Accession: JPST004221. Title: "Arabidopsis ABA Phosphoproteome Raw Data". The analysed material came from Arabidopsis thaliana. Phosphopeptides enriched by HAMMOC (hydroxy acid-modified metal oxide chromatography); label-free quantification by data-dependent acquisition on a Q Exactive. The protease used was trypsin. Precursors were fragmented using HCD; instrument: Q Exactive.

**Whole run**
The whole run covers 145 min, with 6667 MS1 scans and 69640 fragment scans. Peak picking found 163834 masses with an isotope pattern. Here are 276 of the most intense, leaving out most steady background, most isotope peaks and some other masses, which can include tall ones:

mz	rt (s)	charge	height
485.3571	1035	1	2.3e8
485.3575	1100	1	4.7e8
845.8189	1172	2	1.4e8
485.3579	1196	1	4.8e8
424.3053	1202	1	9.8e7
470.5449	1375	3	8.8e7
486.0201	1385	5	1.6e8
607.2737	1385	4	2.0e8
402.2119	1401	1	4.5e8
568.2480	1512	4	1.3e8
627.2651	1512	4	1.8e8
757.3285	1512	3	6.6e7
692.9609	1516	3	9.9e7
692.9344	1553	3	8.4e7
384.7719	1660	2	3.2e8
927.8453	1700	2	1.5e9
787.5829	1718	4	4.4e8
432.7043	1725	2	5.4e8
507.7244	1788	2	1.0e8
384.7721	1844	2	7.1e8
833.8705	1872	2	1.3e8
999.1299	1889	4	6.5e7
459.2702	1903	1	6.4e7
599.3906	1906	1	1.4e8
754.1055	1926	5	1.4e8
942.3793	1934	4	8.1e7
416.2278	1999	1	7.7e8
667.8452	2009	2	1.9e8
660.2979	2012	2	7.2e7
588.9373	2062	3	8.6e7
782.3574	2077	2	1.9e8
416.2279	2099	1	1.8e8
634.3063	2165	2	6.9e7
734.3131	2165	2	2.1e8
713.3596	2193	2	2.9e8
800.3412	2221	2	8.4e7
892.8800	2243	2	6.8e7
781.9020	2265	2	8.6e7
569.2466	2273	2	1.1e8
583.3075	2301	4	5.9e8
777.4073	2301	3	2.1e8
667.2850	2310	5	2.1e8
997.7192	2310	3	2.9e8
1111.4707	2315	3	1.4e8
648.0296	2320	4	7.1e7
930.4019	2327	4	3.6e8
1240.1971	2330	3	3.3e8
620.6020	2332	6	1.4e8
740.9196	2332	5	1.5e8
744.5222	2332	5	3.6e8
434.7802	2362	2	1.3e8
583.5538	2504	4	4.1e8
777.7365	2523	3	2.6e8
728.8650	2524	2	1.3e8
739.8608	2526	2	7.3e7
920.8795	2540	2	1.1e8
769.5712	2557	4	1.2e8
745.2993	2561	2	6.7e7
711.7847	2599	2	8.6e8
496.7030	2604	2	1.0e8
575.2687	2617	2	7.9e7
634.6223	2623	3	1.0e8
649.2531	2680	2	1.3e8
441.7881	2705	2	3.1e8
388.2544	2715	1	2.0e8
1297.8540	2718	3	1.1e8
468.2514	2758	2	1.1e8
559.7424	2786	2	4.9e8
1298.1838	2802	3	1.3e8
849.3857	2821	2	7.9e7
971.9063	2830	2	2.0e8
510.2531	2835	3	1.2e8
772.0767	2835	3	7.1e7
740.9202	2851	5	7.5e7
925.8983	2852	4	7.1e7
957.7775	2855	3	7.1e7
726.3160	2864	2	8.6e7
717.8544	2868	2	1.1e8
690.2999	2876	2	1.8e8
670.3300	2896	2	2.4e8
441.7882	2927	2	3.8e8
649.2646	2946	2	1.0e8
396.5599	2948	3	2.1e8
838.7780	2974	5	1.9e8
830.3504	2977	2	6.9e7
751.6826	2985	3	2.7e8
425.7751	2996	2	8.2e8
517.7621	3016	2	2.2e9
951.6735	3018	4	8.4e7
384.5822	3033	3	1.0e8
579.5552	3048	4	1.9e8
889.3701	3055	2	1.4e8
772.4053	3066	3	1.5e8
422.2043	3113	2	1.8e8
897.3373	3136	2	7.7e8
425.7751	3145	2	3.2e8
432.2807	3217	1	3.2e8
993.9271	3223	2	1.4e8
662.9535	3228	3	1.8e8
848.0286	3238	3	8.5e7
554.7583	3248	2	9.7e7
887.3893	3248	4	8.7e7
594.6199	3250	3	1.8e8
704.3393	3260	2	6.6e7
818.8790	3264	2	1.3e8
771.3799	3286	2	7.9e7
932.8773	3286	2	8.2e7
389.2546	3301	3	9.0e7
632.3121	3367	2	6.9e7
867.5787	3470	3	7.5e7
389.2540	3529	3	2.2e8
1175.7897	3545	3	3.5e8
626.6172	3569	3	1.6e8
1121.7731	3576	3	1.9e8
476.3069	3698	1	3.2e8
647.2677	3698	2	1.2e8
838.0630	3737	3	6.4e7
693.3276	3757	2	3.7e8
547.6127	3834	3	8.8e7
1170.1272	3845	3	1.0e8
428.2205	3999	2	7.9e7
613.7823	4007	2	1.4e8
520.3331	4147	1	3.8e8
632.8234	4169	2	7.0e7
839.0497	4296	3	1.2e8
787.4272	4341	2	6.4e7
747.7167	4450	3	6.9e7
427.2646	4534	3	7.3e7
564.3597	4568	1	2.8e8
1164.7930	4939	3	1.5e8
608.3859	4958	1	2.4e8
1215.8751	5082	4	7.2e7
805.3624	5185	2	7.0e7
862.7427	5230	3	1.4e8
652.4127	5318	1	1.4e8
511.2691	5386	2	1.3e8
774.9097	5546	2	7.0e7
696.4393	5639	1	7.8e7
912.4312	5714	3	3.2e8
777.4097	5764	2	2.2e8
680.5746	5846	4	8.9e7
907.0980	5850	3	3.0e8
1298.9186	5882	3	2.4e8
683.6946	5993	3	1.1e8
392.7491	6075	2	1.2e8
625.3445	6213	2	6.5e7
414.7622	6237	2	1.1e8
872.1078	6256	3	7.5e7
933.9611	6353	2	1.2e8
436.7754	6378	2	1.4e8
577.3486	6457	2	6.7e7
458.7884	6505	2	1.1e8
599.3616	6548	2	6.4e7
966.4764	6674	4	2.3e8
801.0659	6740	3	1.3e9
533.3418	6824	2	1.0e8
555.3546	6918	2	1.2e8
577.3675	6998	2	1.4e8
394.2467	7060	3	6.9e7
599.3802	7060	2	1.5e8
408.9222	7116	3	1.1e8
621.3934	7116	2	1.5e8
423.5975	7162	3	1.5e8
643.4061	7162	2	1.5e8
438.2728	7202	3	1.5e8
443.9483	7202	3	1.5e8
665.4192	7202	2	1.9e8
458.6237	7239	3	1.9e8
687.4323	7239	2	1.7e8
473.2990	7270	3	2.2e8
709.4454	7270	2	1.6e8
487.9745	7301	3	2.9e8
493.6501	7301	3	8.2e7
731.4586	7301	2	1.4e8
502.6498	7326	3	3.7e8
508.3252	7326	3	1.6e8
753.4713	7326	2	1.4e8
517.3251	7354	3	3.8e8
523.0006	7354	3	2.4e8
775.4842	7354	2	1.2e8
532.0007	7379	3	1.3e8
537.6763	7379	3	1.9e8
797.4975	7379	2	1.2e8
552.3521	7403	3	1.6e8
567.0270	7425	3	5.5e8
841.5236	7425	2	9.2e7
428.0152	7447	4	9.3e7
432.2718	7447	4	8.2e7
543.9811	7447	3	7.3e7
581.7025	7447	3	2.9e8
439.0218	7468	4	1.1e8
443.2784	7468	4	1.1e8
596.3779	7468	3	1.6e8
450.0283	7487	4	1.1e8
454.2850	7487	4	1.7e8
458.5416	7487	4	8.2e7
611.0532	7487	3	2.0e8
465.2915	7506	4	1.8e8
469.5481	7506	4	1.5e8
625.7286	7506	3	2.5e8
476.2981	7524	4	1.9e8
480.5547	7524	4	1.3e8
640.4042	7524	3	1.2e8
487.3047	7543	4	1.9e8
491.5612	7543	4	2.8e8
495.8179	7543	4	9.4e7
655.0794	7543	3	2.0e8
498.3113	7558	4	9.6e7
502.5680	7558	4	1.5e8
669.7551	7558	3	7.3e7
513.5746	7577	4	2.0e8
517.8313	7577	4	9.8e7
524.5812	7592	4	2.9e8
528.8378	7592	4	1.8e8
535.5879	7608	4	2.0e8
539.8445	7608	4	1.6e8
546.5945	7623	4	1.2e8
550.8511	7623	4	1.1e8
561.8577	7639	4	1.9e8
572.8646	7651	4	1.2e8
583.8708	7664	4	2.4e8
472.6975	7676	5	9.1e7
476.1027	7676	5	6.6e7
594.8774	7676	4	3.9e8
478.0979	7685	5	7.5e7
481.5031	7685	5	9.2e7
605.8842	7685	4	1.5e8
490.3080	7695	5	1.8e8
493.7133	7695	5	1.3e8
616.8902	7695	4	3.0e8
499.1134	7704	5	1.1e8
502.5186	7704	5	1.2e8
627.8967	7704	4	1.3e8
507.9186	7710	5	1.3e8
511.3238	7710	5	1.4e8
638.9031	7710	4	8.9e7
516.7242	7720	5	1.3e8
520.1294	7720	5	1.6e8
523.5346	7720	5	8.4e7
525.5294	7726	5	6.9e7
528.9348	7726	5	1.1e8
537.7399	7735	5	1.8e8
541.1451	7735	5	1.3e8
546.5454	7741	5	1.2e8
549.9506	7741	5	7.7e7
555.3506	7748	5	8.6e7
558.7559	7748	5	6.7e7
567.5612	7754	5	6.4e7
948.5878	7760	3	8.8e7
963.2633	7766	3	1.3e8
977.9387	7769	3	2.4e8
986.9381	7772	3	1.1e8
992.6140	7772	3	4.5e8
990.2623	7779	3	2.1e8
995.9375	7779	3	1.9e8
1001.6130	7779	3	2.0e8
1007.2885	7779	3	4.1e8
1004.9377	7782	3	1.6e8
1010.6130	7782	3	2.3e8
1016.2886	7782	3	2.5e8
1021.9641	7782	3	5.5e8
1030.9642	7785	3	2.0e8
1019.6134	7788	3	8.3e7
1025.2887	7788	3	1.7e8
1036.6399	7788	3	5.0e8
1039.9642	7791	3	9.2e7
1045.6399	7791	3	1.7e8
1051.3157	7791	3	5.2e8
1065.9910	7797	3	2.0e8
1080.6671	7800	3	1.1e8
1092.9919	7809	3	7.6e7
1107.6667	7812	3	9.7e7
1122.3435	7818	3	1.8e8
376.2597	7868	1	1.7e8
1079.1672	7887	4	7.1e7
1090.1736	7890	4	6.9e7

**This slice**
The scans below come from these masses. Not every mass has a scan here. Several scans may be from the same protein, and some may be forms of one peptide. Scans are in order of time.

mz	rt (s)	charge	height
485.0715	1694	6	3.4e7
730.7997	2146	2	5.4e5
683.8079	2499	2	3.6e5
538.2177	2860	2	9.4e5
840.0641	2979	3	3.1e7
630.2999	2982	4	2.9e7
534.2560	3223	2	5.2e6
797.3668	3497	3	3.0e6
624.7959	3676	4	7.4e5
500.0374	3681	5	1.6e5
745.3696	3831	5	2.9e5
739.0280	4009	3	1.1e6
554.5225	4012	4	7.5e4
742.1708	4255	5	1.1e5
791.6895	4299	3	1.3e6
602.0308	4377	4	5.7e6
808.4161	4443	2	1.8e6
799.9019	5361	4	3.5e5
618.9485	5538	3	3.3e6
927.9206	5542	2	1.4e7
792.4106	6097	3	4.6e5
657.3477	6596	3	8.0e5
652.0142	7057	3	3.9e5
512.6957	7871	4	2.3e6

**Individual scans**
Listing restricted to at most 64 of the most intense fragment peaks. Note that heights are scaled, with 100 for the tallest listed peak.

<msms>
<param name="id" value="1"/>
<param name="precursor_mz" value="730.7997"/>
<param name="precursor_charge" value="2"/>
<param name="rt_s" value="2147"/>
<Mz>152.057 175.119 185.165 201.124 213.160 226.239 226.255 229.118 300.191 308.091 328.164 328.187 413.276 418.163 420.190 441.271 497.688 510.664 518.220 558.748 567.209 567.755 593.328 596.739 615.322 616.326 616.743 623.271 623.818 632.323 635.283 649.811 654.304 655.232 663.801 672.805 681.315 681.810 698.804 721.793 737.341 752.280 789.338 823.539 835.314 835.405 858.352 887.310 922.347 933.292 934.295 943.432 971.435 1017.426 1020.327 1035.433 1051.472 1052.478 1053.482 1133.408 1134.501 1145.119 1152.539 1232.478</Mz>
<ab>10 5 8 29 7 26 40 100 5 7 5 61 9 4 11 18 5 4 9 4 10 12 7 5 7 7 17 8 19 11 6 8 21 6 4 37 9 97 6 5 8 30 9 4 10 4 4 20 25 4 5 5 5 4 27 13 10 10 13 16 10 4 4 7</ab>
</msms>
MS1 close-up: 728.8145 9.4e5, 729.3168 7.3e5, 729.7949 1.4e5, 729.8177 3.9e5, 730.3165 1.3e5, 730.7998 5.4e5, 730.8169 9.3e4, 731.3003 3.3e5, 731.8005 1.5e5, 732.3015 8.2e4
Fragment assignments:
655.232 → y5
752.280 → y6
933.292 → y7
1020.327 → y8
510.664 → y8²⁺
1133.408 → y9
567.209 → y9²⁺
1232.478 → y10
616.743 → y10²⁺
229.118 → b2
328.187 → b3
441.271 → b4
943.432 → b8
420.190 → y4-H3PO4
654.304 → y6-H3PO4
835.314 → y7-H3PO4
418.163 → y7-H3PO4²⁺
922.347 → y8-H3PO4
1035.433 → y9-H3PO4
518.220 → y9-H3PO4²⁺
1134.501 → y10-H3PO4
567.755 → y10-H3PO4²⁺
201.124 → a2
300.191 → a3
413.276 → a4
681.810 → precursor-H3PO4²⁺
698.804 → precursor-CH4SO²⁺
721.793 → precursor-H2O²⁺
185.165 → int. VI-CO
213.160 → int. VI
Leading candidate: VEVIST(ph)PHGS(ph)M(ox)K 0.99

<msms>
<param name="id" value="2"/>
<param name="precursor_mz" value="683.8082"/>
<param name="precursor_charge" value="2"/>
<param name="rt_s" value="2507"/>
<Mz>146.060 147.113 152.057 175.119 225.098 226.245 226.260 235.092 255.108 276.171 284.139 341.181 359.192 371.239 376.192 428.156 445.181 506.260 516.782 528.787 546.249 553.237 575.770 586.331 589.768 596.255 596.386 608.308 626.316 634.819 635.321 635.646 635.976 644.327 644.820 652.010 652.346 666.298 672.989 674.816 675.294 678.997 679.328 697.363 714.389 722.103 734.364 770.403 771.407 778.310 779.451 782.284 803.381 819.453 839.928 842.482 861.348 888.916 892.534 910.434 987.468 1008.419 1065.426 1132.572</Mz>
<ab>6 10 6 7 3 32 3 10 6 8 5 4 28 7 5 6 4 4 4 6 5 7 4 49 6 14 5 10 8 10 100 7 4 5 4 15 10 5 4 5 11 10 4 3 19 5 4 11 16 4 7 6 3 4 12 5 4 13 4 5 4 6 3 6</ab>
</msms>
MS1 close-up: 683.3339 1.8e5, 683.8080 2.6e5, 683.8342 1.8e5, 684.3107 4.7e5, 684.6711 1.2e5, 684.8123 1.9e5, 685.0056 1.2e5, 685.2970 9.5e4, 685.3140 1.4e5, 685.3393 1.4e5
Fragment assignments:
147.113 → y1
359.192 → y3
506.260 → y4
546.249 → y9²⁺
589.768 → y10²⁺
861.348 → b8
1008.419 → b9
553.237 → b10²⁺
341.181 → y3-H2O
770.403 → y7-NH3
910.434 → b9-H3PO4
634.819 → precursor-H3PO4²⁺
675.294 → precursor-NH3²⁺
Leading candidate: TSSHS(ph)APLFPDK 0.95

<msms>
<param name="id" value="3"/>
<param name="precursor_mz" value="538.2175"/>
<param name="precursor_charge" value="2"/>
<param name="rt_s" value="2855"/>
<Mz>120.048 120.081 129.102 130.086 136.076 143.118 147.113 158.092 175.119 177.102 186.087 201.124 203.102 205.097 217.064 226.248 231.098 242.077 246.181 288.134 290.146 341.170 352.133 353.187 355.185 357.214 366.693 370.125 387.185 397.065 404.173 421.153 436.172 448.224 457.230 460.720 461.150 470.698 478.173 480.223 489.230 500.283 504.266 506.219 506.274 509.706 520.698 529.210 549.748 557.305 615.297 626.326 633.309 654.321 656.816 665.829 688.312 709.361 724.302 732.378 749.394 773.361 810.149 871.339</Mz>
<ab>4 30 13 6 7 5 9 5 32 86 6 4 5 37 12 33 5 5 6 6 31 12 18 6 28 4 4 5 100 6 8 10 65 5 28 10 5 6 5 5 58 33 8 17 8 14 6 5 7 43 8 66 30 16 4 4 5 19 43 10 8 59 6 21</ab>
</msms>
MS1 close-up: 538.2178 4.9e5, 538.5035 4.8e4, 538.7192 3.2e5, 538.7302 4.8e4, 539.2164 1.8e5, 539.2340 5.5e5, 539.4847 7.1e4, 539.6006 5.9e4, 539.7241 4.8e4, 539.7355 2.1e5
Fragment assignments:
175.119 → y1
290.146 → y2
500.283 → y4
557.305 → y5
724.302 → y6
871.339 → y7
436.172 → y7²⁺
509.706 → y8²⁺
205.097 → b2
352.133 → b3
158.092 → y1-NH3
626.326 → y6-H3PO4
773.361 → y7-H3PO4
387.185 → y7-H3PO4²⁺
404.173 → y7-CH4SO²⁺
460.720 → y8-H3PO4²⁺
288.134 → b3-CH4SO
421.153 → b4-H3PO4
478.173 → b5-H3PO4
688.312 → b7-H3PO4
177.102 → a2
489.230 → precursor-H3PO4²⁺
506.219 → precursor-CH4SO²⁺
529.210 → precursor-H2O²⁺
120.081 → F immonium
Leading candidate: GFM(ox)S(ph)GPLDR 0.99

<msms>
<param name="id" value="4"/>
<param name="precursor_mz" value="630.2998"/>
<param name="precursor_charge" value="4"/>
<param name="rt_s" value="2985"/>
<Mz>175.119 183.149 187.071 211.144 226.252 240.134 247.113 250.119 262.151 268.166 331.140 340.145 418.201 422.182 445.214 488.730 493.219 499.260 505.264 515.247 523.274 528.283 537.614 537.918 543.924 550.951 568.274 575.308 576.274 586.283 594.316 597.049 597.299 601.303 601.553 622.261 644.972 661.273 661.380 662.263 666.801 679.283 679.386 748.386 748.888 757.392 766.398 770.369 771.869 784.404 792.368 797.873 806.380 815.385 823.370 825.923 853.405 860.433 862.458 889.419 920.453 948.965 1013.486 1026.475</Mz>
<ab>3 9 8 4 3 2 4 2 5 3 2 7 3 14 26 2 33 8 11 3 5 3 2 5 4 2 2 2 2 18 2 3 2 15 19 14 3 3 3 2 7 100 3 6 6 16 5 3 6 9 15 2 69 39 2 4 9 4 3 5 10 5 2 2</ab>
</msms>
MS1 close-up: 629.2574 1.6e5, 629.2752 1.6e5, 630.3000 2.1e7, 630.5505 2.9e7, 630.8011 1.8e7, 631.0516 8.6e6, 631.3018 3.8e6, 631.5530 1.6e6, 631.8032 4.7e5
Fragment assignments:
175.119 → y1
262.151 → y2
422.182 → y3
493.219 → y4
247.113 → y4²⁺
622.261 → y5
679.283 → y6
340.145 → y6²⁺
792.368 → y7
889.419 → y8
445.214 → y8²⁺
488.730 → y9²⁺
784.404 → y14²⁺
523.274 → y14³⁺
644.972 → y17³⁺
515.247 → b4
586.283 → b5
770.369 → b7
666.801 → b11²⁺
771.869 → b13²⁺
815.385 → b14²⁺
543.924 → b14³⁺
576.274 → b15³⁺
920.453 → b16²⁺
948.965 → b17²⁺
1013.486 → b18²⁺
661.273 → y6-H2O
662.263 → y6-NH3
331.140 → y6-H2O²⁺
825.923 → y15-H3PO4²⁺
240.134 → b2-NH3
568.274 → b5-H2O
853.405 → b8-H3PO4
766.398 → b14-H3PO4²⁺
806.380 → b14-H2O²⁺
183.149 → int. PL-CO
187.071 → int. GE
211.144 → int. PL
268.166 → int. PLG
679.386 → int. PQRPLS
Leading candidate: KQEEAPST(ph)PQRPLSPLGEAC(cam)SR 0.98

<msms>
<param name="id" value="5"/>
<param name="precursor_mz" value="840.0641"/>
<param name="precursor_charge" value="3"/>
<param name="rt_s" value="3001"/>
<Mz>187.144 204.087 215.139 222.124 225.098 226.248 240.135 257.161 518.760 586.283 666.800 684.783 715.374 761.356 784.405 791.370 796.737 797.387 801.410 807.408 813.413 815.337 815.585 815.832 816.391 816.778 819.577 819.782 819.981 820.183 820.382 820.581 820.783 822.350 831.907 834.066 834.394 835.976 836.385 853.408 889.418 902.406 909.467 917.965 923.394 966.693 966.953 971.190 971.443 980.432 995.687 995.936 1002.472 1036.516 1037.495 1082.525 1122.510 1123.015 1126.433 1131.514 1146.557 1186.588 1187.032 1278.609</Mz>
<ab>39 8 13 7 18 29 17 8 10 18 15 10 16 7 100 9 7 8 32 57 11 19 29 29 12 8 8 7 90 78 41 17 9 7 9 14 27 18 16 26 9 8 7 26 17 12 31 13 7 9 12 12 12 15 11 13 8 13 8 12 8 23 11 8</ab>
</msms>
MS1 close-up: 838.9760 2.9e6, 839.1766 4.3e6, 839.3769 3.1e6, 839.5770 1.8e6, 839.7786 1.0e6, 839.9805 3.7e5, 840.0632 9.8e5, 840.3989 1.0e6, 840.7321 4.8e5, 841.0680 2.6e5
Same neutral mass as scan 4, at another charge and at about the same time. Shared peaks include that scan's b5, b11²⁺, y8 and y14²⁺.
Fragment assignments:
889.418 → y8
1186.588 → y11
784.405 → y14²⁺
966.953 → y17²⁺
1002.472 → y18²⁺
1131.514 → y20²⁺
257.161 → b2
586.283 → b5
666.800 → b11²⁺
917.965 → y17-H3PO4²⁺
1082.525 → y20-H3PO4²⁺
1122.510 → y20-H2O²⁺
1146.557 → y21-H3PO4²⁺
1187.032 → y21-NH3²⁺
240.135 → b2-NH3
853.408 → b8-H3PO4
807.408 → precursor-H3PO4³⁺
834.066 → precursor-H2O³⁺
834.394 → precursor-NH3³⁺
1123.015 → y20-H2O²⁺ M+1
Leading candidate: KQEEAPST(ph)PQRPLSPLGEAC(cam)SR 0.65; or KQEEAPS(ph)TPQRPLSPLGEAC(cam)SR 0.25
Same sequence; the site is what is uncertain.

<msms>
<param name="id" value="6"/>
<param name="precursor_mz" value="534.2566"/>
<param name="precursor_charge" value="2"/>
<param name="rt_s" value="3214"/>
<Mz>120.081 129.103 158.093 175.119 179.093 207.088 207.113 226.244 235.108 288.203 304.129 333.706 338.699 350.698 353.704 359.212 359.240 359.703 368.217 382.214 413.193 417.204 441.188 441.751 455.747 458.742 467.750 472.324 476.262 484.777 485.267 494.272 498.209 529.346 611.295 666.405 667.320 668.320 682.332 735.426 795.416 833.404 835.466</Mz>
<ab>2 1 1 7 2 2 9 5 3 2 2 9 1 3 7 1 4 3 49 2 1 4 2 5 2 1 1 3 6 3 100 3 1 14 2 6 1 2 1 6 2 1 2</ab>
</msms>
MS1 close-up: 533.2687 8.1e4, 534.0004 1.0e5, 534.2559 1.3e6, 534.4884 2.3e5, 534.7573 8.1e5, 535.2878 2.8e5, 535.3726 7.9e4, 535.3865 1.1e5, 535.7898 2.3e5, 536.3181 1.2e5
Fragment assignments:
175.119 → y1
288.203 → y2
359.240 → y3
472.324 → y4
529.346 → y5
666.405 → y6
333.706 → y6²⁺
833.404 → y7
417.204 → y7²⁺
235.108 → b2
158.093 → y1-NH3
735.426 → y7-H3PO4
368.217 → y7-H3PO4²⁺
441.751 → y8-H3PO4²⁺
304.129 → b3-H3PO4
441.188 → b4-H3PO4
498.209 → b5-H3PO4
611.295 → b6-H3PO4
682.332 → b7-H3PO4
795.416 → b8-H3PO4
207.113 → a2
485.267 → precursor-H3PO4²⁺
120.081 → F immonium
Leading candidate: SFS(ph)HGLALR 0.99

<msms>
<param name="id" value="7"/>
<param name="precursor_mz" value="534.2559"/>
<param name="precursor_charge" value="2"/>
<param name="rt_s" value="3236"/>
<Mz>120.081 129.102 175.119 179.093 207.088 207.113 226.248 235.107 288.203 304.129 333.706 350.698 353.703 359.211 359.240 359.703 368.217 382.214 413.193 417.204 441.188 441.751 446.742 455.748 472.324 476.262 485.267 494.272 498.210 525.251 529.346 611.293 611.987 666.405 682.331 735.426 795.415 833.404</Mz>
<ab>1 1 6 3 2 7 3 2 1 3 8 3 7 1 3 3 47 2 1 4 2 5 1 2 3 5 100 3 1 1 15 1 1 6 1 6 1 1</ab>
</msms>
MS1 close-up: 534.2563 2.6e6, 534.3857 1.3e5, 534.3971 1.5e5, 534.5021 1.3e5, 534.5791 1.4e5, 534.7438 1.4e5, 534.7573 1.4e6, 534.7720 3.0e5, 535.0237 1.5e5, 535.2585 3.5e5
The same precursor as scan 6 and at about the same time. Shared peaks include that scan's y2, y3, y4, y5, y6, y6²⁺, y7 and y7²⁺.
Fragment assignments:
175.119 → y1
288.203 → y2
359.240 → y3
472.324 → y4
529.346 → y5
666.405 → y6
333.706 → y6²⁺
833.404 → y7
417.204 → y7²⁺
235.107 → b2
735.426 → y7-H3PO4
368.217 → y7-H3PO4²⁺
441.751 → y8-H3PO4²⁺
304.129 → b3-H3PO4
441.188 → b4-H3PO4
498.210 → b5-H3PO4
611.293 → b6-H3PO4
682.331 → b7-H3PO4
795.415 → b8-H3PO4
207.113 → a2
485.267 → precursor-H3PO4²⁺
525.251 → precursor-H2O²⁺
120.081 → F immonium
Leading candidate: SFS(ph)HGLALR 0.99

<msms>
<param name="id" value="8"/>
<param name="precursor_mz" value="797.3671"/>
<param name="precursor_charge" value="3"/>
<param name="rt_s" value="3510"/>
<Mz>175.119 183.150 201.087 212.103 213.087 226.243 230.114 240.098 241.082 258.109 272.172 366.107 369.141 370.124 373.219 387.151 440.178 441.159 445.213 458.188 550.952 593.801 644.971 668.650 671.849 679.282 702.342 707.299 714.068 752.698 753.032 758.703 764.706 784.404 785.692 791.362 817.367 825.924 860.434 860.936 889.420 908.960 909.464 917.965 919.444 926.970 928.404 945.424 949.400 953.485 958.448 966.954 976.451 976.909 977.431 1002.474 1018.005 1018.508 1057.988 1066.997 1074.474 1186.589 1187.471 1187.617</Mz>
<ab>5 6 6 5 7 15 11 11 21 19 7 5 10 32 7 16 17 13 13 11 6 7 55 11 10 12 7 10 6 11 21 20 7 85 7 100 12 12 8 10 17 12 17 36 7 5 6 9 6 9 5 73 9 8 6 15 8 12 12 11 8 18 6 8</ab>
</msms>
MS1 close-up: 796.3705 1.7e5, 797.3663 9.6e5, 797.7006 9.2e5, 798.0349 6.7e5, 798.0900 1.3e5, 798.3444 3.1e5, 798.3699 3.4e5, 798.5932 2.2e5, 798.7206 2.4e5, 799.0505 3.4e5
Against scan 4, this peptide measures about 128.09 Da lighter. Shared peaks include that scan's y1, y6, y8, y8²⁺ and y14²⁺. Moved by the same mass: scan 4's b4 to 387.151 (b3 here), b5 to 458.188 (b4 here).
Fragment assignments:
175.119 → y1
679.282 → y6
889.420 → y8
445.213 → y8²⁺
976.451 → y9
1186.589 → y11
593.801 → y11²⁺
671.849 → y12²⁺
784.404 → y14²⁺
966.954 → y17²⁺
1002.474 → y18²⁺
668.650 → y18³⁺
1066.997 → y19²⁺
258.109 → b2
387.151 → b3
458.188 → b4
958.448 → y9-H2O
825.924 → y15-H3PO4²⁺
917.965 → y17-H3PO4²⁺
953.485 → y18-H3PO4²⁺
1018.005 → y19-H3PO4²⁺
1057.988 → y19-H2O²⁺
240.098 → b2-H2O
241.082 → b2-NH3
369.141 → b3-H2O
370.124 → b3-NH3
440.178 → b4-H2O
441.159 → b4-NH3
1187.471 → b10-NH3
230.114 → a2
764.706 → precursor-H3PO4³⁺
791.362 → precursor-H2O³⁺
201.087 → int. EA
366.107 → int. PST(ph)
1018.508 → y19-H3PO4²⁺ M+1
Leading candidate: QEEAPST(ph)PQRPLSPLGEAC(cam)SR 0.95

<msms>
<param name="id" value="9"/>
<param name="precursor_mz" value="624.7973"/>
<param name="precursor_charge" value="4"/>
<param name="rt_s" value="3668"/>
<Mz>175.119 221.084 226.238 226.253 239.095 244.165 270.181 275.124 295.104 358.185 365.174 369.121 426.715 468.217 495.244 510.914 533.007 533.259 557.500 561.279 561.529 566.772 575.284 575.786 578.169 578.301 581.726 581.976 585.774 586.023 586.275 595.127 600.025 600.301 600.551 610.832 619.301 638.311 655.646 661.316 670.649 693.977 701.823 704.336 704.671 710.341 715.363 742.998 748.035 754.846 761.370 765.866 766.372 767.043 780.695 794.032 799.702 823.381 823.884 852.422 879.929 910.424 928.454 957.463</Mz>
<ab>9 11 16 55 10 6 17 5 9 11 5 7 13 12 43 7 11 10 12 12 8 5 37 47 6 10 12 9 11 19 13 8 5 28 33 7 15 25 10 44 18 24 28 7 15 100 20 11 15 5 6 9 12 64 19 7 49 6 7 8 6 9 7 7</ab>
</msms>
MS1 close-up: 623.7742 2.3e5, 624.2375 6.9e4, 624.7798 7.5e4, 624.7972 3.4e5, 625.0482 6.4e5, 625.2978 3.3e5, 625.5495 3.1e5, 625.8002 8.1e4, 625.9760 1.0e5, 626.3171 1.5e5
Fragment assignments:
175.119 → y1
578.301 → y4
715.363 → y5
358.185 → y5²⁺
852.422 → y6
426.715 → y6²⁺
495.244 → y7²⁺
701.823 → y11²⁺
468.217 → y11³⁺
765.866 → y12²⁺
510.914 → y12³⁺
823.381 → y13²⁺
879.929 → y14²⁺
928.454 → y15²⁺
619.301 → y15³⁺
638.311 → y16³⁺
693.977 → y17³⁺
742.998 → y18³⁺
557.500 → y18⁴⁺
780.695 → y19³⁺
585.774 → y19⁴⁺
799.702 → y20³⁺
600.025 → y20⁴⁺
270.181 → b3
561.279 → y4-NH3
600.301 → precursor-H3PO4⁴⁺
586.023 → y19⁴⁺ M+1
586.275 → y19⁴⁺ M+2
600.551 → precursor-H3PO4⁴⁺ M+1
766.372 → y12²⁺ M+1
823.884 → y13²⁺ M+1
Leading candidate: VGLFS(ph)GPLDKPNSDHHHQFQR 0.99

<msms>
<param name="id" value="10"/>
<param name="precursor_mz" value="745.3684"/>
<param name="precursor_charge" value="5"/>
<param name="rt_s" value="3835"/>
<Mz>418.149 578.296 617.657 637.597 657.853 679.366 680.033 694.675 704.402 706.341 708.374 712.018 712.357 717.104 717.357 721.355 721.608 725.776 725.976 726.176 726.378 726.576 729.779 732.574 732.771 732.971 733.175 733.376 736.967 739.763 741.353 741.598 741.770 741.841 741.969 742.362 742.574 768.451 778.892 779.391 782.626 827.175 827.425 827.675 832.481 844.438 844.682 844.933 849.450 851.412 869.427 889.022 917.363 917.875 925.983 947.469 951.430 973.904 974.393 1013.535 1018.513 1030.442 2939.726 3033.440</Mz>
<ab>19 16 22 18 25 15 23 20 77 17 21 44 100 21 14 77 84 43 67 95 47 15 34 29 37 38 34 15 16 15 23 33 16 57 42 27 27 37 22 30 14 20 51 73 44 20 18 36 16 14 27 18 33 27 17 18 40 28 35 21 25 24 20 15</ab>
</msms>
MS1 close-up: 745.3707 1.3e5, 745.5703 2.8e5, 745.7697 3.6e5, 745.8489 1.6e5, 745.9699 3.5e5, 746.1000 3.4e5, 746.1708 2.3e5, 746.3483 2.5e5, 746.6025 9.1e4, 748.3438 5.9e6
Fragment assignments:
704.402 → y14²⁺
768.451 → y15²⁺
832.481 → y16²⁺
889.022 → y17²⁺
849.450 → y24³⁺
418.149 → b3
917.363 → b16²⁺
973.904 → b17²⁺
1030.442 → b18²⁺
725.776 → precursor-H3PO4⁵⁺
732.574 → precursor-CH4SO⁵⁺
741.770 → precursor-H2O⁵⁺
741.969 → precursor-NH3⁵⁺
725.976 → precursor-H3PO4⁵⁺ M+1
726.176 → precursor-H3PO4⁵⁺ M+2
726.378 → precursor-H3PO4⁵⁺ M+3
732.771 → precursor-CH4SO⁵⁺ M+1
732.971 → precursor-CH4SO⁵⁺ M+2
733.175 → precursor-CH4SO⁵⁺ M+3
Leading candidate: HIS(ph)PSQSNM(ox)VHC(cam)SASNILQKPSRPAISTPPVASK 0.55; or something unlisted 0.45

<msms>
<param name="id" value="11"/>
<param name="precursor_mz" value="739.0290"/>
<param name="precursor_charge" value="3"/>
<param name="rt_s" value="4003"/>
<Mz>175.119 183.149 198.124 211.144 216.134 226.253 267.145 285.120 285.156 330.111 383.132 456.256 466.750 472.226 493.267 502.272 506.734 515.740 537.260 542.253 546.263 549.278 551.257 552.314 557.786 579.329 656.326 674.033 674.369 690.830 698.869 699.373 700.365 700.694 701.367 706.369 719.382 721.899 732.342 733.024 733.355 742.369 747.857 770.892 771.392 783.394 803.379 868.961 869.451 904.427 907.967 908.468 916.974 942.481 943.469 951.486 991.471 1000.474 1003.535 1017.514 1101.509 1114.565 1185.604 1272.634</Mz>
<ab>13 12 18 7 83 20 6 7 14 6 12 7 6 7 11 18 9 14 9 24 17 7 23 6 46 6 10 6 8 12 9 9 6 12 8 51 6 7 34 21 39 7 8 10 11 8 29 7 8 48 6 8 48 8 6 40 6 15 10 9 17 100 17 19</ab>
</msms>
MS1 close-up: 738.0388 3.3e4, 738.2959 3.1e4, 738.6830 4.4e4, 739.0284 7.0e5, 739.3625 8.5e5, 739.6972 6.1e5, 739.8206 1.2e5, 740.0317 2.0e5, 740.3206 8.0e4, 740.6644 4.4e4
Fragment assignments:
175.119 → y1
546.263 → y4
732.342 → y5
803.379 → y6
904.427 → y7
1017.514 → y8
1114.565 → y9
557.786 → y9²⁺
1185.604 → y10
1272.634 → y11
783.394 → y14²⁺
916.974 → y17²⁺
1000.474 → y18²⁺
216.134 → b2
383.132 → b3
472.226 → b9²⁺
515.740 → b10²⁺
1101.509 → b11
551.257 → b11²⁺
656.326 → b13²⁺
742.369 → b15²⁺
549.278 → y9-NH3²⁺
907.967 → y17-H2O²⁺
908.468 → y17-NH3²⁺
951.486 → y18-H3PO4²⁺
991.471 → y18-H2O²⁺
198.124 → b2-H2O
285.156 → b3-H3PO4
552.314 → b6-H3PO4
466.750 → b10-H3PO4²⁺
506.734 → b10-H2O²⁺
1003.535 → b11-H3PO4
502.272 → b11-H3PO4²⁺
542.253 → b11-H2O²⁺
706.369 → precursor-H3PO4³⁺
733.024 → precursor-H2O³⁺
733.355 → precursor-NH3³⁺
183.149 → int. PL-CO
211.144 → int. PL
Leading candidate: SKS(ph)PGLVGHSAPLTAWNQER 0.99

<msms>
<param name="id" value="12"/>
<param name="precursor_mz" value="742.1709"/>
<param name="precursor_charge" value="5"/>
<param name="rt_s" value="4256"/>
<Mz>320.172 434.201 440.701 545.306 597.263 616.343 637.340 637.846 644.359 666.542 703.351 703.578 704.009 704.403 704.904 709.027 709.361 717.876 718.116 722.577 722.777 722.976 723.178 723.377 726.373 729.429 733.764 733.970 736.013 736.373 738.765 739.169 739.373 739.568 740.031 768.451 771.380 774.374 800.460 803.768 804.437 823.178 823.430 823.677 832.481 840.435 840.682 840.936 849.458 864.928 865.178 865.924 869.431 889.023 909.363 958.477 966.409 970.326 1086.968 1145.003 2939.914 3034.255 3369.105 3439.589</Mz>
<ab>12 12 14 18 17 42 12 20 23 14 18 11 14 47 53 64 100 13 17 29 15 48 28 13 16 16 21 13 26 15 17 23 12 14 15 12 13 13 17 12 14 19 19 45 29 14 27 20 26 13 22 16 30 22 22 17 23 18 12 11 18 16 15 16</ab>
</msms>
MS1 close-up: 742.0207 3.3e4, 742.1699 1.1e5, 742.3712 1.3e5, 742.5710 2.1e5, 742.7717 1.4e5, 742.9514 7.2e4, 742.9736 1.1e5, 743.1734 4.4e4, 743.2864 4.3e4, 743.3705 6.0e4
Fragment assignments:
704.403 → y14²⁺
768.451 → y15²⁺
832.481 → y16²⁺
889.023 → y17²⁺
803.768 → y23³⁺
849.458 → y24³⁺
909.363 → b16²⁺
320.172 → b3-H3PO4
722.577 → precursor-H3PO4⁵⁺
738.765 → precursor-NH3⁵⁺
704.904 → y14²⁺ M+1
722.777 → precursor-H3PO4⁵⁺ M+1
722.976 → precursor-H3PO4⁵⁺ M+2
723.178 → precursor-H3PO4⁵⁺ M+3
Leading candidate: HIS(ph)PSQSNMVHC(cam)SASNILQKPSRPAISTPPVASK 0.50; or something unlisted 0.50

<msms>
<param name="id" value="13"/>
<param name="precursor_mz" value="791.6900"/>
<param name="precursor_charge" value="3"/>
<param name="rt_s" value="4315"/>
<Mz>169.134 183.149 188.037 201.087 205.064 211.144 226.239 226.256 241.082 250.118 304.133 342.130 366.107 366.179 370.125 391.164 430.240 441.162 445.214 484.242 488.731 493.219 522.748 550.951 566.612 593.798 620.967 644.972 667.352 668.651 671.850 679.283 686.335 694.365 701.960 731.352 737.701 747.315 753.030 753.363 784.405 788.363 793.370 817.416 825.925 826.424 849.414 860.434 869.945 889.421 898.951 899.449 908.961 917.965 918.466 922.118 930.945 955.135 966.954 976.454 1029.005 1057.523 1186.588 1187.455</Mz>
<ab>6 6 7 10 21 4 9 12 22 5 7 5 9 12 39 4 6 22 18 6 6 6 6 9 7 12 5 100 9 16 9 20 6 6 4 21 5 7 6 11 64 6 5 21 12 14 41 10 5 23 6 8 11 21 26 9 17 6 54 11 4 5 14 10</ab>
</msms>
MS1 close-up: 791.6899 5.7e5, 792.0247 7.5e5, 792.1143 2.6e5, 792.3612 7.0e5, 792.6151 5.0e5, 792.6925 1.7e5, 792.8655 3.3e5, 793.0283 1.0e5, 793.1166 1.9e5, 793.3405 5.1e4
Compared with scan 8, the neutral mass is about 17.03 Da lighter. Shared peaks include that scan's y8²⁺, y9, y11, y11²⁺, y12²⁺, y14²⁺, y17²⁺ and y18³⁺. Shifted by that mass: scan 8's b2 to 241.082, b3 to 370.125, b4 to 441.162.
Fragment assignments:
493.219 → y4
679.283 → y6
889.421 → y8
445.214 → y8²⁺
976.454 → y9
488.731 → y9²⁺
1186.588 → y11
593.798 → y11²⁺
671.850 → y12²⁺
784.405 → y14²⁺
966.954 → y17²⁺
668.651 → y18³⁺
241.082 → b2
370.125 → b3
441.162 → b4
825.925 → y15-H3PO4²⁺
917.965 → y17-H3PO4²⁺
342.130 → a3
183.149 → int. PL-CO
201.087 → int. EA
211.144 → int. PL
366.107 → int. PST(ph)
747.315 → int. PST(ph)PQR
826.424 → y15-H3PO4²⁺ M+1
918.466 → y17-H3PO4²⁺ M+1
Leading candidate: (pyro)-QEEAPST(ph)PQRPLSPLGEAC(cam)SR 0.98

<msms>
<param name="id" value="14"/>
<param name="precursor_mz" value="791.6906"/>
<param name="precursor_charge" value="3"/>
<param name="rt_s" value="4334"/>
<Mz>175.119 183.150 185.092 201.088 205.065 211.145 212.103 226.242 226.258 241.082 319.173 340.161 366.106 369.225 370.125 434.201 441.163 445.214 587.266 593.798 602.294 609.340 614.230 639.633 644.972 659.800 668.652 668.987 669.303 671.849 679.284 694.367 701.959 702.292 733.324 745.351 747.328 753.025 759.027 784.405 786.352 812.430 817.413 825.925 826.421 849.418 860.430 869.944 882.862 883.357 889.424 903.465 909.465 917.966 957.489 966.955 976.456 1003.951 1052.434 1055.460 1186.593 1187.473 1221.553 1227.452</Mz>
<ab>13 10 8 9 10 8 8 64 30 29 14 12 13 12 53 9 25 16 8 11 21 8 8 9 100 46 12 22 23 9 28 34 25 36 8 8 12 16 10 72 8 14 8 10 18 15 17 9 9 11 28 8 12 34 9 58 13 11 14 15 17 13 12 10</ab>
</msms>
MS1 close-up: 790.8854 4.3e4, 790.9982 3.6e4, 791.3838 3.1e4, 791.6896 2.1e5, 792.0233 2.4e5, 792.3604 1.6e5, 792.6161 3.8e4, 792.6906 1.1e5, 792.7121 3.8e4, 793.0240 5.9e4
The same precursor as scan 13 and at about the same time. Recurring here: that scan's y8²⁺, y9, y11, y11²⁺, y12²⁺, y14²⁺, y17²⁺ and y18³⁺.
Fragment assignments:
175.119 → y1
679.284 → y6
889.424 → y8
445.214 → y8²⁺
976.456 → y9
1186.593 → y11
593.798 → y11²⁺
671.849 → y12²⁺
784.405 → y14²⁺
966.955 → y17²⁺
668.652 → y18³⁺
241.082 → b2
370.125 → b3
441.163 → b4
1187.473 → b10
825.925 → y15-H3PO4²⁺
917.966 → y17-H3PO4²⁺
759.027 → precursor-H3PO4³⁺
366.106 → int. PST(ph)
668.987 → y18³⁺ M+1
826.421 → y15-H3PO4²⁺ M+1
Leading candidate: (pyro)-QEEAPST(ph)PQRPLSPLGEAC(cam)SR 0.98

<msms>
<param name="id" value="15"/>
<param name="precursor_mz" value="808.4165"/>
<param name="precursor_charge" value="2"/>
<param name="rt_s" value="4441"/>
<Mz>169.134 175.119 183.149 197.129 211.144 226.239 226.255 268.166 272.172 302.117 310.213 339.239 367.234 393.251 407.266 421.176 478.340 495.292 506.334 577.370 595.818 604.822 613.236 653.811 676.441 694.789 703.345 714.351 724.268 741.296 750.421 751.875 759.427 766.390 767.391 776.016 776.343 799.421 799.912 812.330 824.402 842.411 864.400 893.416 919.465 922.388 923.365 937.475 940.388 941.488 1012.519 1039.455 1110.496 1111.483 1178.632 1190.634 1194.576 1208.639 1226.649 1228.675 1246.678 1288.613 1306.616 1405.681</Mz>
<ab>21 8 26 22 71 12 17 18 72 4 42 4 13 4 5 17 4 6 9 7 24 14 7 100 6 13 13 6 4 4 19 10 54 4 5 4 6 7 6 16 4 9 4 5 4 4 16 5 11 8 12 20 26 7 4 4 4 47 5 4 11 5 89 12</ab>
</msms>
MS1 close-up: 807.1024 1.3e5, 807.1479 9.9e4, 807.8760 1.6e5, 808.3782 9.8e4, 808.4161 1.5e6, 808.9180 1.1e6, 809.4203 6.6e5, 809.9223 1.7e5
Fragment assignments:
175.119 → y1
272.172 → y2
613.236 → y5
741.296 → y6
812.330 → y7
940.388 → y8
1039.455 → y9
1110.496 → y10
1306.616 → y12
653.811 → y12²⁺
1405.681 → y13
703.345 → y13²⁺
751.875 → y14²⁺
211.144 → b2
310.213 → b3
407.266 → b4
506.334 → b5
577.370 → b6
676.441 → b7
724.268 → y6-NH3
714.351 → y7-H3PO4
842.411 → y8-H3PO4
923.365 → y8-NH3
941.488 → y9-H3PO4
1012.519 → y10-H3PO4
1208.639 → y12-H3PO4
1288.613 → y12-H2O
604.822 → y12-H3PO4²⁺
1246.678 → b13-H3PO4
183.149 → a2
478.340 → a5
759.427 → precursor-H3PO4²⁺
169.134 → int. PV-CO
197.129 → int. PV
268.166 → int. PVA
367.234 → int. VPVA
393.251 → int. PVPV
495.292 → int. PVAVQ
Leading candidate: LPVPVAVQAQSSS(ph)PR 0.90; or LPVPVAVQAQSS(ph)SPR 0.05
Same sequence; the site is what is uncertain.

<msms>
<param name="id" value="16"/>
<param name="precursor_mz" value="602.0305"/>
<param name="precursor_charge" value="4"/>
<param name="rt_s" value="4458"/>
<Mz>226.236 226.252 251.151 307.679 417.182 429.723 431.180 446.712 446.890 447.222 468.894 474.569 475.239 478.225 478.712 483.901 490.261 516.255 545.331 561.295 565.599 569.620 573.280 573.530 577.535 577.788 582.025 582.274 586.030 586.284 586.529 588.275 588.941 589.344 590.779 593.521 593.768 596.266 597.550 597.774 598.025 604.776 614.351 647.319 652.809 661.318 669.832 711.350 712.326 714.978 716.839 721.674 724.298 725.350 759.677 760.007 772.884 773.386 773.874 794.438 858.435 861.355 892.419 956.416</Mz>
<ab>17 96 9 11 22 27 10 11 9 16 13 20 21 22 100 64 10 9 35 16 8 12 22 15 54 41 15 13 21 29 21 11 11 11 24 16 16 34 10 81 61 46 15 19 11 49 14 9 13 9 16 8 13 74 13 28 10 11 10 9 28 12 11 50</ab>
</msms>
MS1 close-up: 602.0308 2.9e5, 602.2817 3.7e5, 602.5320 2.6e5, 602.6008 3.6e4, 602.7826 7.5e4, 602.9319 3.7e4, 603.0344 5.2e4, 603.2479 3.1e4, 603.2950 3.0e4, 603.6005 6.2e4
Fragment assignments: nothing assigned
Leading candidate: not identified

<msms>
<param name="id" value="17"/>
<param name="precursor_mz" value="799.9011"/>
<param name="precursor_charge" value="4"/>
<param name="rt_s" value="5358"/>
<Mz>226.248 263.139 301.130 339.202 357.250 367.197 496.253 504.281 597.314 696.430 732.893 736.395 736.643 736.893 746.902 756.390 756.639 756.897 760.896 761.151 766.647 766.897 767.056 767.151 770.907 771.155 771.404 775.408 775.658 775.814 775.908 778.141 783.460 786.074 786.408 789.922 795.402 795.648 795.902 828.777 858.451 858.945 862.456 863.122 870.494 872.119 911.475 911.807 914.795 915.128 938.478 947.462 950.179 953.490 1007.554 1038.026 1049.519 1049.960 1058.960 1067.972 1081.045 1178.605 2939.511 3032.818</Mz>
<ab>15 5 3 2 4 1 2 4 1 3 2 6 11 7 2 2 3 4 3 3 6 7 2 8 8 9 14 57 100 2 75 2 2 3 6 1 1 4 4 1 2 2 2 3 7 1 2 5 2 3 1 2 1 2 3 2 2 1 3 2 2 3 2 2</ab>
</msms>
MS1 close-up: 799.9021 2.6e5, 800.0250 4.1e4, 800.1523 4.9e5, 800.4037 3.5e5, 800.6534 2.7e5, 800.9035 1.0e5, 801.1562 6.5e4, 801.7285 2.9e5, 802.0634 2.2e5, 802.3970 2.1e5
Fragment assignments:
357.250 → y3
696.430 → y6
783.460 → y7
870.494 → y8
1007.554 → y9
504.281 → y9²⁺
597.314 → y10²⁺
789.922 → y14²⁺
858.451 → y15²⁺
1178.605 → y21²⁺
786.074 → y21³⁺
828.777 → y22³⁺
862.456 → y23³⁺
911.475 → y24³⁺
736.395 → y26⁴⁺
778.141 → y27⁴⁺
947.462 → b25³⁺
367.197 → b4-H3PO4
760.896 → b14-H3PO4²⁺
953.490 → b18-H3PO4²⁺
775.408 → precursor-H3PO4⁴⁺
795.402 → precursor-H2O⁴⁺
795.648 → precursor-NH3⁴⁺
736.643 → y26⁴⁺ M+1
736.893 → y26⁴⁺ M+2
775.658 → precursor-H3PO4⁴⁺ M+1
775.908 → precursor-H3PO4⁴⁺ M+2
786.408 → y21³⁺ M+1
795.902 → precursor-NH3⁴⁺ M+1
911.807 → y24³⁺ M+1
Leading candidate: SS(ph)PIFTKPVTQTNHSANLWHSSPLEPIK 0.55; or S(ph)SPIFTKPVTQTNHSANLWHSSPLEPIK 0.25; or something unlisted 0.20
Same sequence; the site is what is uncertain.

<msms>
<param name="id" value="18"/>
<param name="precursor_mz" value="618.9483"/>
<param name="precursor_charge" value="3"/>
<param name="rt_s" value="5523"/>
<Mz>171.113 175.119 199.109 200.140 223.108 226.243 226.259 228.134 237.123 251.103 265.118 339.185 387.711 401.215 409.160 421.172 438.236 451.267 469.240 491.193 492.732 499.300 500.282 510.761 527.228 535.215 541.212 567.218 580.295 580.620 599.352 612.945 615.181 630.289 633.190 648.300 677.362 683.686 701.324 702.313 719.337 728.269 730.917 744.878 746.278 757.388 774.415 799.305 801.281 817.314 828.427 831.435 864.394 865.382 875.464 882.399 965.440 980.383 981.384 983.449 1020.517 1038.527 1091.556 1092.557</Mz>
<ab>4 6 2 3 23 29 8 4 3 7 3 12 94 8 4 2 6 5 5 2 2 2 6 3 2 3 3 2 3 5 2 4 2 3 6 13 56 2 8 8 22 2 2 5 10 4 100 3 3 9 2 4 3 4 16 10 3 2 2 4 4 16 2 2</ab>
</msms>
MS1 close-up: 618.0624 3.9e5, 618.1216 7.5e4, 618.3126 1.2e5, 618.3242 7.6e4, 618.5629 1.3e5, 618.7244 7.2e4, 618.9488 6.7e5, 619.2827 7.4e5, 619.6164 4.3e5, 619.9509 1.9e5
Fragment assignments:
175.119 → y1
451.267 → y3
677.362 → y5
339.185 → y5²⁺
774.415 → y6
387.711 → y6²⁺
875.464 → y7
438.236 → y7²⁺
1038.527 → y8
251.103 → b2
633.190 → b5
746.278 → b6
817.314 → b7
980.383 → b8
757.388 → y6-NH3
1020.517 → y8-H2O
510.761 → y8-H2O²⁺
1091.556 → y9-H2O
421.172 → b4-H3PO4
535.215 → b5-H3PO4
615.181 → b5-H2O
648.300 → b6-H3PO4
728.269 → b6-H2O
719.337 → b7-H3PO4
799.305 → b7-H2O
882.399 → b8-H3PO4
983.449 → b9-H3PO4
223.108 → a2
612.945 → precursor-H2O³⁺
171.113 → int. TP-CO
199.109 → int. TP
200.140 → int. NL-CO
228.134 → int. NL
237.123 → int. YT-CO
265.118 → int. YT
981.384 → b8 M+1
1092.557 → y9-H2O M+1
Leading candidate: SYS(ph)TNLAYTPPEYLR 0.80; or SYST(ph)NLAYTPPEYLR 0.10; or S(ph)YSTNLAYTPPEYLR 0.05
Same sequence; the site is what is uncertain.

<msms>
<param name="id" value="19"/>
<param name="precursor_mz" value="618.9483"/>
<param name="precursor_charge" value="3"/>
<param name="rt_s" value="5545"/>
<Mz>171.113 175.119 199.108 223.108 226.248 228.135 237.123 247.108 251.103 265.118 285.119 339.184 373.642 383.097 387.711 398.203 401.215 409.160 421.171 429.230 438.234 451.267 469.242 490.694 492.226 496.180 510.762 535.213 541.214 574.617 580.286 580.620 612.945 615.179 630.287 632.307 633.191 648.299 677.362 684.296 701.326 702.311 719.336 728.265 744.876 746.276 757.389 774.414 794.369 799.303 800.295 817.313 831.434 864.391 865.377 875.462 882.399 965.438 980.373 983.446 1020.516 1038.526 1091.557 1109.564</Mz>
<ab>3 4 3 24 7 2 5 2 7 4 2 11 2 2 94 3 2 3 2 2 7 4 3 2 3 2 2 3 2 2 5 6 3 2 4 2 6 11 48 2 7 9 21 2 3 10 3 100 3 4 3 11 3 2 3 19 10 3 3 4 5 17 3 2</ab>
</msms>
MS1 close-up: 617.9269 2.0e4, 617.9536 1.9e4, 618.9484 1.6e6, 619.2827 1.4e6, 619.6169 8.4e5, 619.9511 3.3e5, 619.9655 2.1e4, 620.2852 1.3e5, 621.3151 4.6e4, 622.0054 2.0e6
Fragment assignments:
175.119 → y1
451.267 → y3
677.362 → y5
339.184 → y5²⁺
774.414 → y6
387.711 → y6²⁺
875.462 → y7
438.234 → y7²⁺
1038.526 → y8
1109.564 → y9
251.103 → b2
633.191 → b5
746.276 → b6
817.313 → b7
980.373 → b8
757.389 → y6-NH3
429.230 → y7-H2O²⁺
1020.516 → y8-H2O
510.762 → y8-H2O²⁺
1091.557 → y9-H2O
421.171 → b4-H3PO4
535.213 → b5-H3PO4
615.179 → b5-H2O
648.299 → b6-H3PO4
728.265 → b6-H2O
719.336 → b7-H3PO4
799.303 → b7-H2O
882.399 → b8-H3PO4
983.446 → b9-H3PO4
223.108 → a2
612.945 → precursor-H2O³⁺
171.113 → int. TP-CO
199.108 → int. TP
228.135 → int. NL
237.123 → int. YT-CO
247.108 → int. YT-H2O
265.118 → int. YT
383.097 → int. S(ph)TN
496.180 → int. S(ph)TNL
Leading candidate: SYS(ph)TNLAYTPPEYLR 0.75; or S(ph)YSTNLAYTPPEYLR 0.10; or SYST(ph)NLAYTPPEYLR 0.10
Same sequence; the site is what is uncertain.

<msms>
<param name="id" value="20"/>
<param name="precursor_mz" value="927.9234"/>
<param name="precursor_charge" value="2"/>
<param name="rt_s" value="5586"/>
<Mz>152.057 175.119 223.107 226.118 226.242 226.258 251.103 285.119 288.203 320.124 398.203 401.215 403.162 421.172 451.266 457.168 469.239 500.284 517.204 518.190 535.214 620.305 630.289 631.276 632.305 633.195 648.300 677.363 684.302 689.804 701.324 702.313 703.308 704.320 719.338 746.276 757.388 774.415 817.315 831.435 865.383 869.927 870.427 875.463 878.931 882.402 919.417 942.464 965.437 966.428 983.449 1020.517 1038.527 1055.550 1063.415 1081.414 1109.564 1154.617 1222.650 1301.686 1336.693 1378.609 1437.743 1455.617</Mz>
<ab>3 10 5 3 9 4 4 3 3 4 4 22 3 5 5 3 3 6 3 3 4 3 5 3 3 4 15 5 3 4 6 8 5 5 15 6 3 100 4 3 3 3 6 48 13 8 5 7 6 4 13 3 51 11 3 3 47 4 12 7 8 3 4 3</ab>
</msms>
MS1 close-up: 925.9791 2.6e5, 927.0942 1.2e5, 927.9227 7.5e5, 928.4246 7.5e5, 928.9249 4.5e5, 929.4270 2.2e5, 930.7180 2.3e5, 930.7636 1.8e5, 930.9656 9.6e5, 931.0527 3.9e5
Fragment assignments:
175.119 → y1
288.203 → y2
451.266 → y3
677.363 → y5
774.415 → y6
875.463 → y7
1038.527 → y8
1109.564 → y9
1222.650 → y10
1336.693 → y11
1437.743 → y12
251.103 → b2
633.195 → b5
746.276 → b6
817.315 → b7
757.388 → y6-NH3
1020.517 → y8-H2O
320.124 → b3-H3PO4
421.172 → b4-H3PO4
535.214 → b5-H3PO4
648.300 → b6-H3PO4
719.338 → b7-H3PO4
882.402 → b8-H3PO4
983.449 → b9-H3PO4
1063.415 → b9-H2O
223.107 → a2
878.931 → precursor-H3PO4²⁺
Leading candidate: SYS(ph)TNLAYTPPEYLR 0.90; or S(ph)YSTNLAYTPPEYLR 0.05
Same sequence; the site is what is uncertain.

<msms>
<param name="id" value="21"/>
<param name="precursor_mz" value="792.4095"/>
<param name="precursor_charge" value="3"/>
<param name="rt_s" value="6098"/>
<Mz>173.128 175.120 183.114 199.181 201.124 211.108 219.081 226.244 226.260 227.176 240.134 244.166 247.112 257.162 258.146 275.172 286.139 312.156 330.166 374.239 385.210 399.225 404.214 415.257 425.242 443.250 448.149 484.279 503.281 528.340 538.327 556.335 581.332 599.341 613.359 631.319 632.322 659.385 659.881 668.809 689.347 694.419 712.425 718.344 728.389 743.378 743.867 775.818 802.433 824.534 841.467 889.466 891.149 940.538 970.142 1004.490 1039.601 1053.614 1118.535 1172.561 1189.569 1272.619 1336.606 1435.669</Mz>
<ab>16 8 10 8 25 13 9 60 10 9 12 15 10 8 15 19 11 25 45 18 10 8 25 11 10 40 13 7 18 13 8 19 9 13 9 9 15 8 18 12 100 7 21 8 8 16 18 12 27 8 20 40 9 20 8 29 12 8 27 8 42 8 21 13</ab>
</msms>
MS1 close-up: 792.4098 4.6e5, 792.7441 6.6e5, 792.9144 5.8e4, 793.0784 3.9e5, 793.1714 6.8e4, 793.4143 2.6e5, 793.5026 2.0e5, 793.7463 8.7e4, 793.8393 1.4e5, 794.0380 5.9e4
Fragment assignments:
275.172 → y2
374.239 → y3
503.281 → y4
632.322 → y5
689.347 → y6
802.433 → y7
889.466 → y8
1004.490 → y9
1118.535 → y10
1189.569 → y11
1336.606 → y12
668.809 → y12²⁺
1435.669 → y13
718.344 → y13²⁺
201.124 → b2
330.166 → b3
443.250 → b4
556.335 → b5
613.359 → b6
712.425 → b7
841.467 → b8
940.538 → b9
1039.601 → b10
257.162 → y2-H2O
258.146 → y2-NH3
183.114 → b2-H2O
312.156 → b3-H2O
425.242 → b4-H2O
538.327 → b5-H2O
694.419 → b7-H2O
173.128 → a2
415.257 → a4
528.340 → a5
199.181 → int. LL-CO
219.081 → int. M(ox)A
227.176 → int. LL
247.112 → int. VM(ox)
286.139 → int. GVE
385.210 → int. GVEV
399.225 → int. LGVE
448.149 → int. M(ox)AND
Leading candidate: LSELLGVEVVM(ox)ANDSIGEEVQK 0.99

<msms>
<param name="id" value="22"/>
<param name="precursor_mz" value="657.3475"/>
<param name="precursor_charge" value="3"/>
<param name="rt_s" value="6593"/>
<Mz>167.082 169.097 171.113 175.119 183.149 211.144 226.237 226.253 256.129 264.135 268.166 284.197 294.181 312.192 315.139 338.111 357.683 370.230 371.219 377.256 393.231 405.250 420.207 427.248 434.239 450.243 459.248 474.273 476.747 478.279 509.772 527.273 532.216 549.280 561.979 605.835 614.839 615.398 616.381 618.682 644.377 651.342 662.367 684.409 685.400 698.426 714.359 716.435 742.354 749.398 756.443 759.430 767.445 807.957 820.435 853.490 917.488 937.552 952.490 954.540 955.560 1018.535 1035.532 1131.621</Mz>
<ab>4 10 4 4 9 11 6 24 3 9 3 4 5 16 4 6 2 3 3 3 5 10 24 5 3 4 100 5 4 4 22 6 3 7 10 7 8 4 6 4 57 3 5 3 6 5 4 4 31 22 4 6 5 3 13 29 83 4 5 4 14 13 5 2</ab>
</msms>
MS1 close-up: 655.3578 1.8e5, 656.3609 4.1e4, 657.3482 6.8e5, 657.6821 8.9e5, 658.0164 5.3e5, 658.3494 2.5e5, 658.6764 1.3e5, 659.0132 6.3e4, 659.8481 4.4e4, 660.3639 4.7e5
Fragment assignments:
175.119 → y1
549.280 → y4
662.367 → y5
749.398 → y6
820.435 → y7
917.488 → y8
459.248 → y8²⁺
1018.535 → y9
509.772 → y9²⁺
1131.621 → y10
614.839 → y11²⁺
171.113 → b2
338.111 → b3
532.216 → b5
742.354 → b7
952.490 → b9
685.400 → y6-CH4SO
853.490 → y8-CH4SO
427.248 → y8-CH4SO²⁺
450.243 → y8-H2O²⁺
954.540 → y9-CH4SO
605.835 → y11-H2O²⁺
759.430 → y14-H2O²⁺
807.957 → y15-H2O²⁺
434.239 → b5-H3PO4
644.377 → b7-H3PO4
955.560 → b10-H3PO4
1035.532 → b10-H2O
714.359 → a7
651.342 → precursor-H2O³⁺
169.097 → int. PA
183.149 → int. PL-CO
211.144 → int. PL
256.129 → int. PAS
294.181 → int. PLT-H2O
312.192 → int. PLT
405.250 → int. PPPL
Leading candidate: VAS(ph)PPPLPLTPASLM(ox)NLR 0.99

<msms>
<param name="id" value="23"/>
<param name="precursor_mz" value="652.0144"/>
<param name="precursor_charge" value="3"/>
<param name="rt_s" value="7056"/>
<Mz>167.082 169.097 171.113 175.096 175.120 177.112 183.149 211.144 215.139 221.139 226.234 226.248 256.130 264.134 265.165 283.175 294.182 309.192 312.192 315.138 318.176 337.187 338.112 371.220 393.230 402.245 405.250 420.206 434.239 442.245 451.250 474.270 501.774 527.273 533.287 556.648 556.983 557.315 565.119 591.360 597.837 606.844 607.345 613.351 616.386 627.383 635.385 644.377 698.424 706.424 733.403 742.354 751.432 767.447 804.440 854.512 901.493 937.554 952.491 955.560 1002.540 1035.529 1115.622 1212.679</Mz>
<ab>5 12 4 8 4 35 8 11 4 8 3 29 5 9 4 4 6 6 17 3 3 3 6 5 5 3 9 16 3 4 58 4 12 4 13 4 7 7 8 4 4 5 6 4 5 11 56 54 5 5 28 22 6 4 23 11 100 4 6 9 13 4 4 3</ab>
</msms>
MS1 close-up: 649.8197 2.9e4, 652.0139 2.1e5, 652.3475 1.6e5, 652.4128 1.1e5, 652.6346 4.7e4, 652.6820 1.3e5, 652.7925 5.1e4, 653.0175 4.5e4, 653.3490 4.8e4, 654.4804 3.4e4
Against scan 22, the neutral mass is about 16.00 Da lighter. Shared peaks include that scan's b2, b3, b7, b9 and y1. Shifted by that mass, divided by the ion's charge: scan 22's y4 to 533.287, y6 to 733.403, y7 to 804.440, y8 to 901.493, y8²⁺ to 451.250.
Fragment assignments:
175.120 → y1
402.245 → y3
533.287 → y4
733.403 → y6
804.440 → y7
901.493 → y8
451.250 → y8²⁺
1002.540 → y9
501.774 → y9²⁺
1115.622 → y10
1212.679 → y11
606.844 → y11²⁺
171.113 → b2
338.112 → b3
742.354 → b7
952.491 → b9
442.245 → y8-H2O²⁺
597.837 → y11-H2O²⁺
751.432 → y14-H2O²⁺
337.187 → b4-H3PO4
434.239 → b5-H3PO4
644.377 → b7-H3PO4
854.512 → b9-H3PO4
955.560 → b10-H3PO4
1035.529 → b10-H2O
169.097 → int. PA
183.149 → int. PL-CO
211.144 → int. PL
215.139 → int. LT
256.130 → int. PAS
294.182 → int. PLT-H2O
312.192 → int. PLT
405.250 → int. PPPL
607.345 → y11²⁺ M+1
Leading candidate: VAS(ph)PPPLPLTPASLMNLR 0.99

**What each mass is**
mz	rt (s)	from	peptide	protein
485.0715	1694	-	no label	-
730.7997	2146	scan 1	VEVIST(ph)PHGS(ph)M(ox)K	Hydroxyproline-rich glycoprotein family protein (A0A178UME8)
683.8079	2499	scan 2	TSSHS(ph)APLFPDK	Hydroxyproline-rich glycoprotein family protein (A0A178UME8)
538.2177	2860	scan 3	GFM(ox)S(ph)GPLDR	PLL5
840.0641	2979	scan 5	KQEEAPST(ph)PQRPLSPLGEAC(cam)SR (site uncertain)	BSK1
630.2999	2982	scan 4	KQEEAPST(ph)PQRPLSPLGEAC(cam)SR	BSK1
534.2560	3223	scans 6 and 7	SFS(ph)HGLALR	PLL5
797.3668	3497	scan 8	QEEAPST(ph)PQRPLSPLGEAC(cam)SR	BSK1
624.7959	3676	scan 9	VGLFS(ph)GPLDKPNSDHHHQFQR	PLL5
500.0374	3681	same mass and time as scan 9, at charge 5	VGLFS(ph)GPLDKPNSDHHHQFQR	PLL5
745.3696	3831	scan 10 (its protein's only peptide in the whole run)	HIS(ph)PSQSNM(ox)VHC(cam)SASNILQKPSRPAISTPPVASK (uncertain)	VAL1, if the peptide is right (rests on one peptide)
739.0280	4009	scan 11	SKS(ph)PGLVGHSAPLTAWNQER	Hydroxyproline-rich glycoprotein family protein (A0A178UME8)
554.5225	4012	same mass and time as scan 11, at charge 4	SKS(ph)PGLVGHSAPLTAWNQER	Hydroxyproline-rich glycoprotein family protein (A0A178UME8)
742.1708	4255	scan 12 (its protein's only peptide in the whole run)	HIS(ph)PSQSNMVHC(cam)SASNILQKPSRPAISTPPVASK (uncertain)	VAL1, if the peptide is right (rests on one peptide)
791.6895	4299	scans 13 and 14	(pyro)-QEEAPST(ph)PQRPLSPLGEAC(cam)SR	BSK1
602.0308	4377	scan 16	no label	-
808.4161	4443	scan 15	LPVPVAVQAQSSS(ph)PR (site uncertain)	Hydroxyproline-rich glycoprotein family protein (A0A178UME8)
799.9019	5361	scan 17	SS(ph)PIFTKPVTQTNHSANLWHSSPLEPIK (site uncertain)	Hydroxyproline-rich glycoprotein family protein (A0A178UME8)
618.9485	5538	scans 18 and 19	SYS(ph)TNLAYTPPEYLR (site uncertain)	BSK1
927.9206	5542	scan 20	SYS(ph)TNLAYTPPEYLR (site uncertain)	BSK1
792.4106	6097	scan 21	LSELLGVEVVM(ox)ANDSIGEEVQK	PGK3
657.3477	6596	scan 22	VAS(ph)PPPLPLTPASLM(ox)NLR	Hydroxyproline-rich glycoprotein family protein (A0A178UME8)
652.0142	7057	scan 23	VAS(ph)PPPLPLTPASLMNLR	Hydroxyproline-rich glycoprotein family protein (A0A178UME8)
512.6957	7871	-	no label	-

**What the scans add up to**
- Scans 1, 2, 11, 15, 17, 22 and 23: 6 peptides of Hydroxyproline-rich glycoprotein family protein (At5g41100, A0A178UME8). These scans cover residues 279-290, 326-337, 366-393, 426-440, 474-493 and 541-558 of its 586 residues.
- Scans 3, 6, 7 and 9: 3 peptides of Probable protein phosphatase 2C 4 (PLL5, Q9LQN6). These scans cover residues 140-178 of its 662 residues.
- Scans 4, 5, 8, 13, 14, 18, 19 and 20: 3 peptides of Serine/threonine-protein kinase BSK1 (BSK1, Q944A7). These scans cover residues 228-242 and 346-367 of its 512 residues.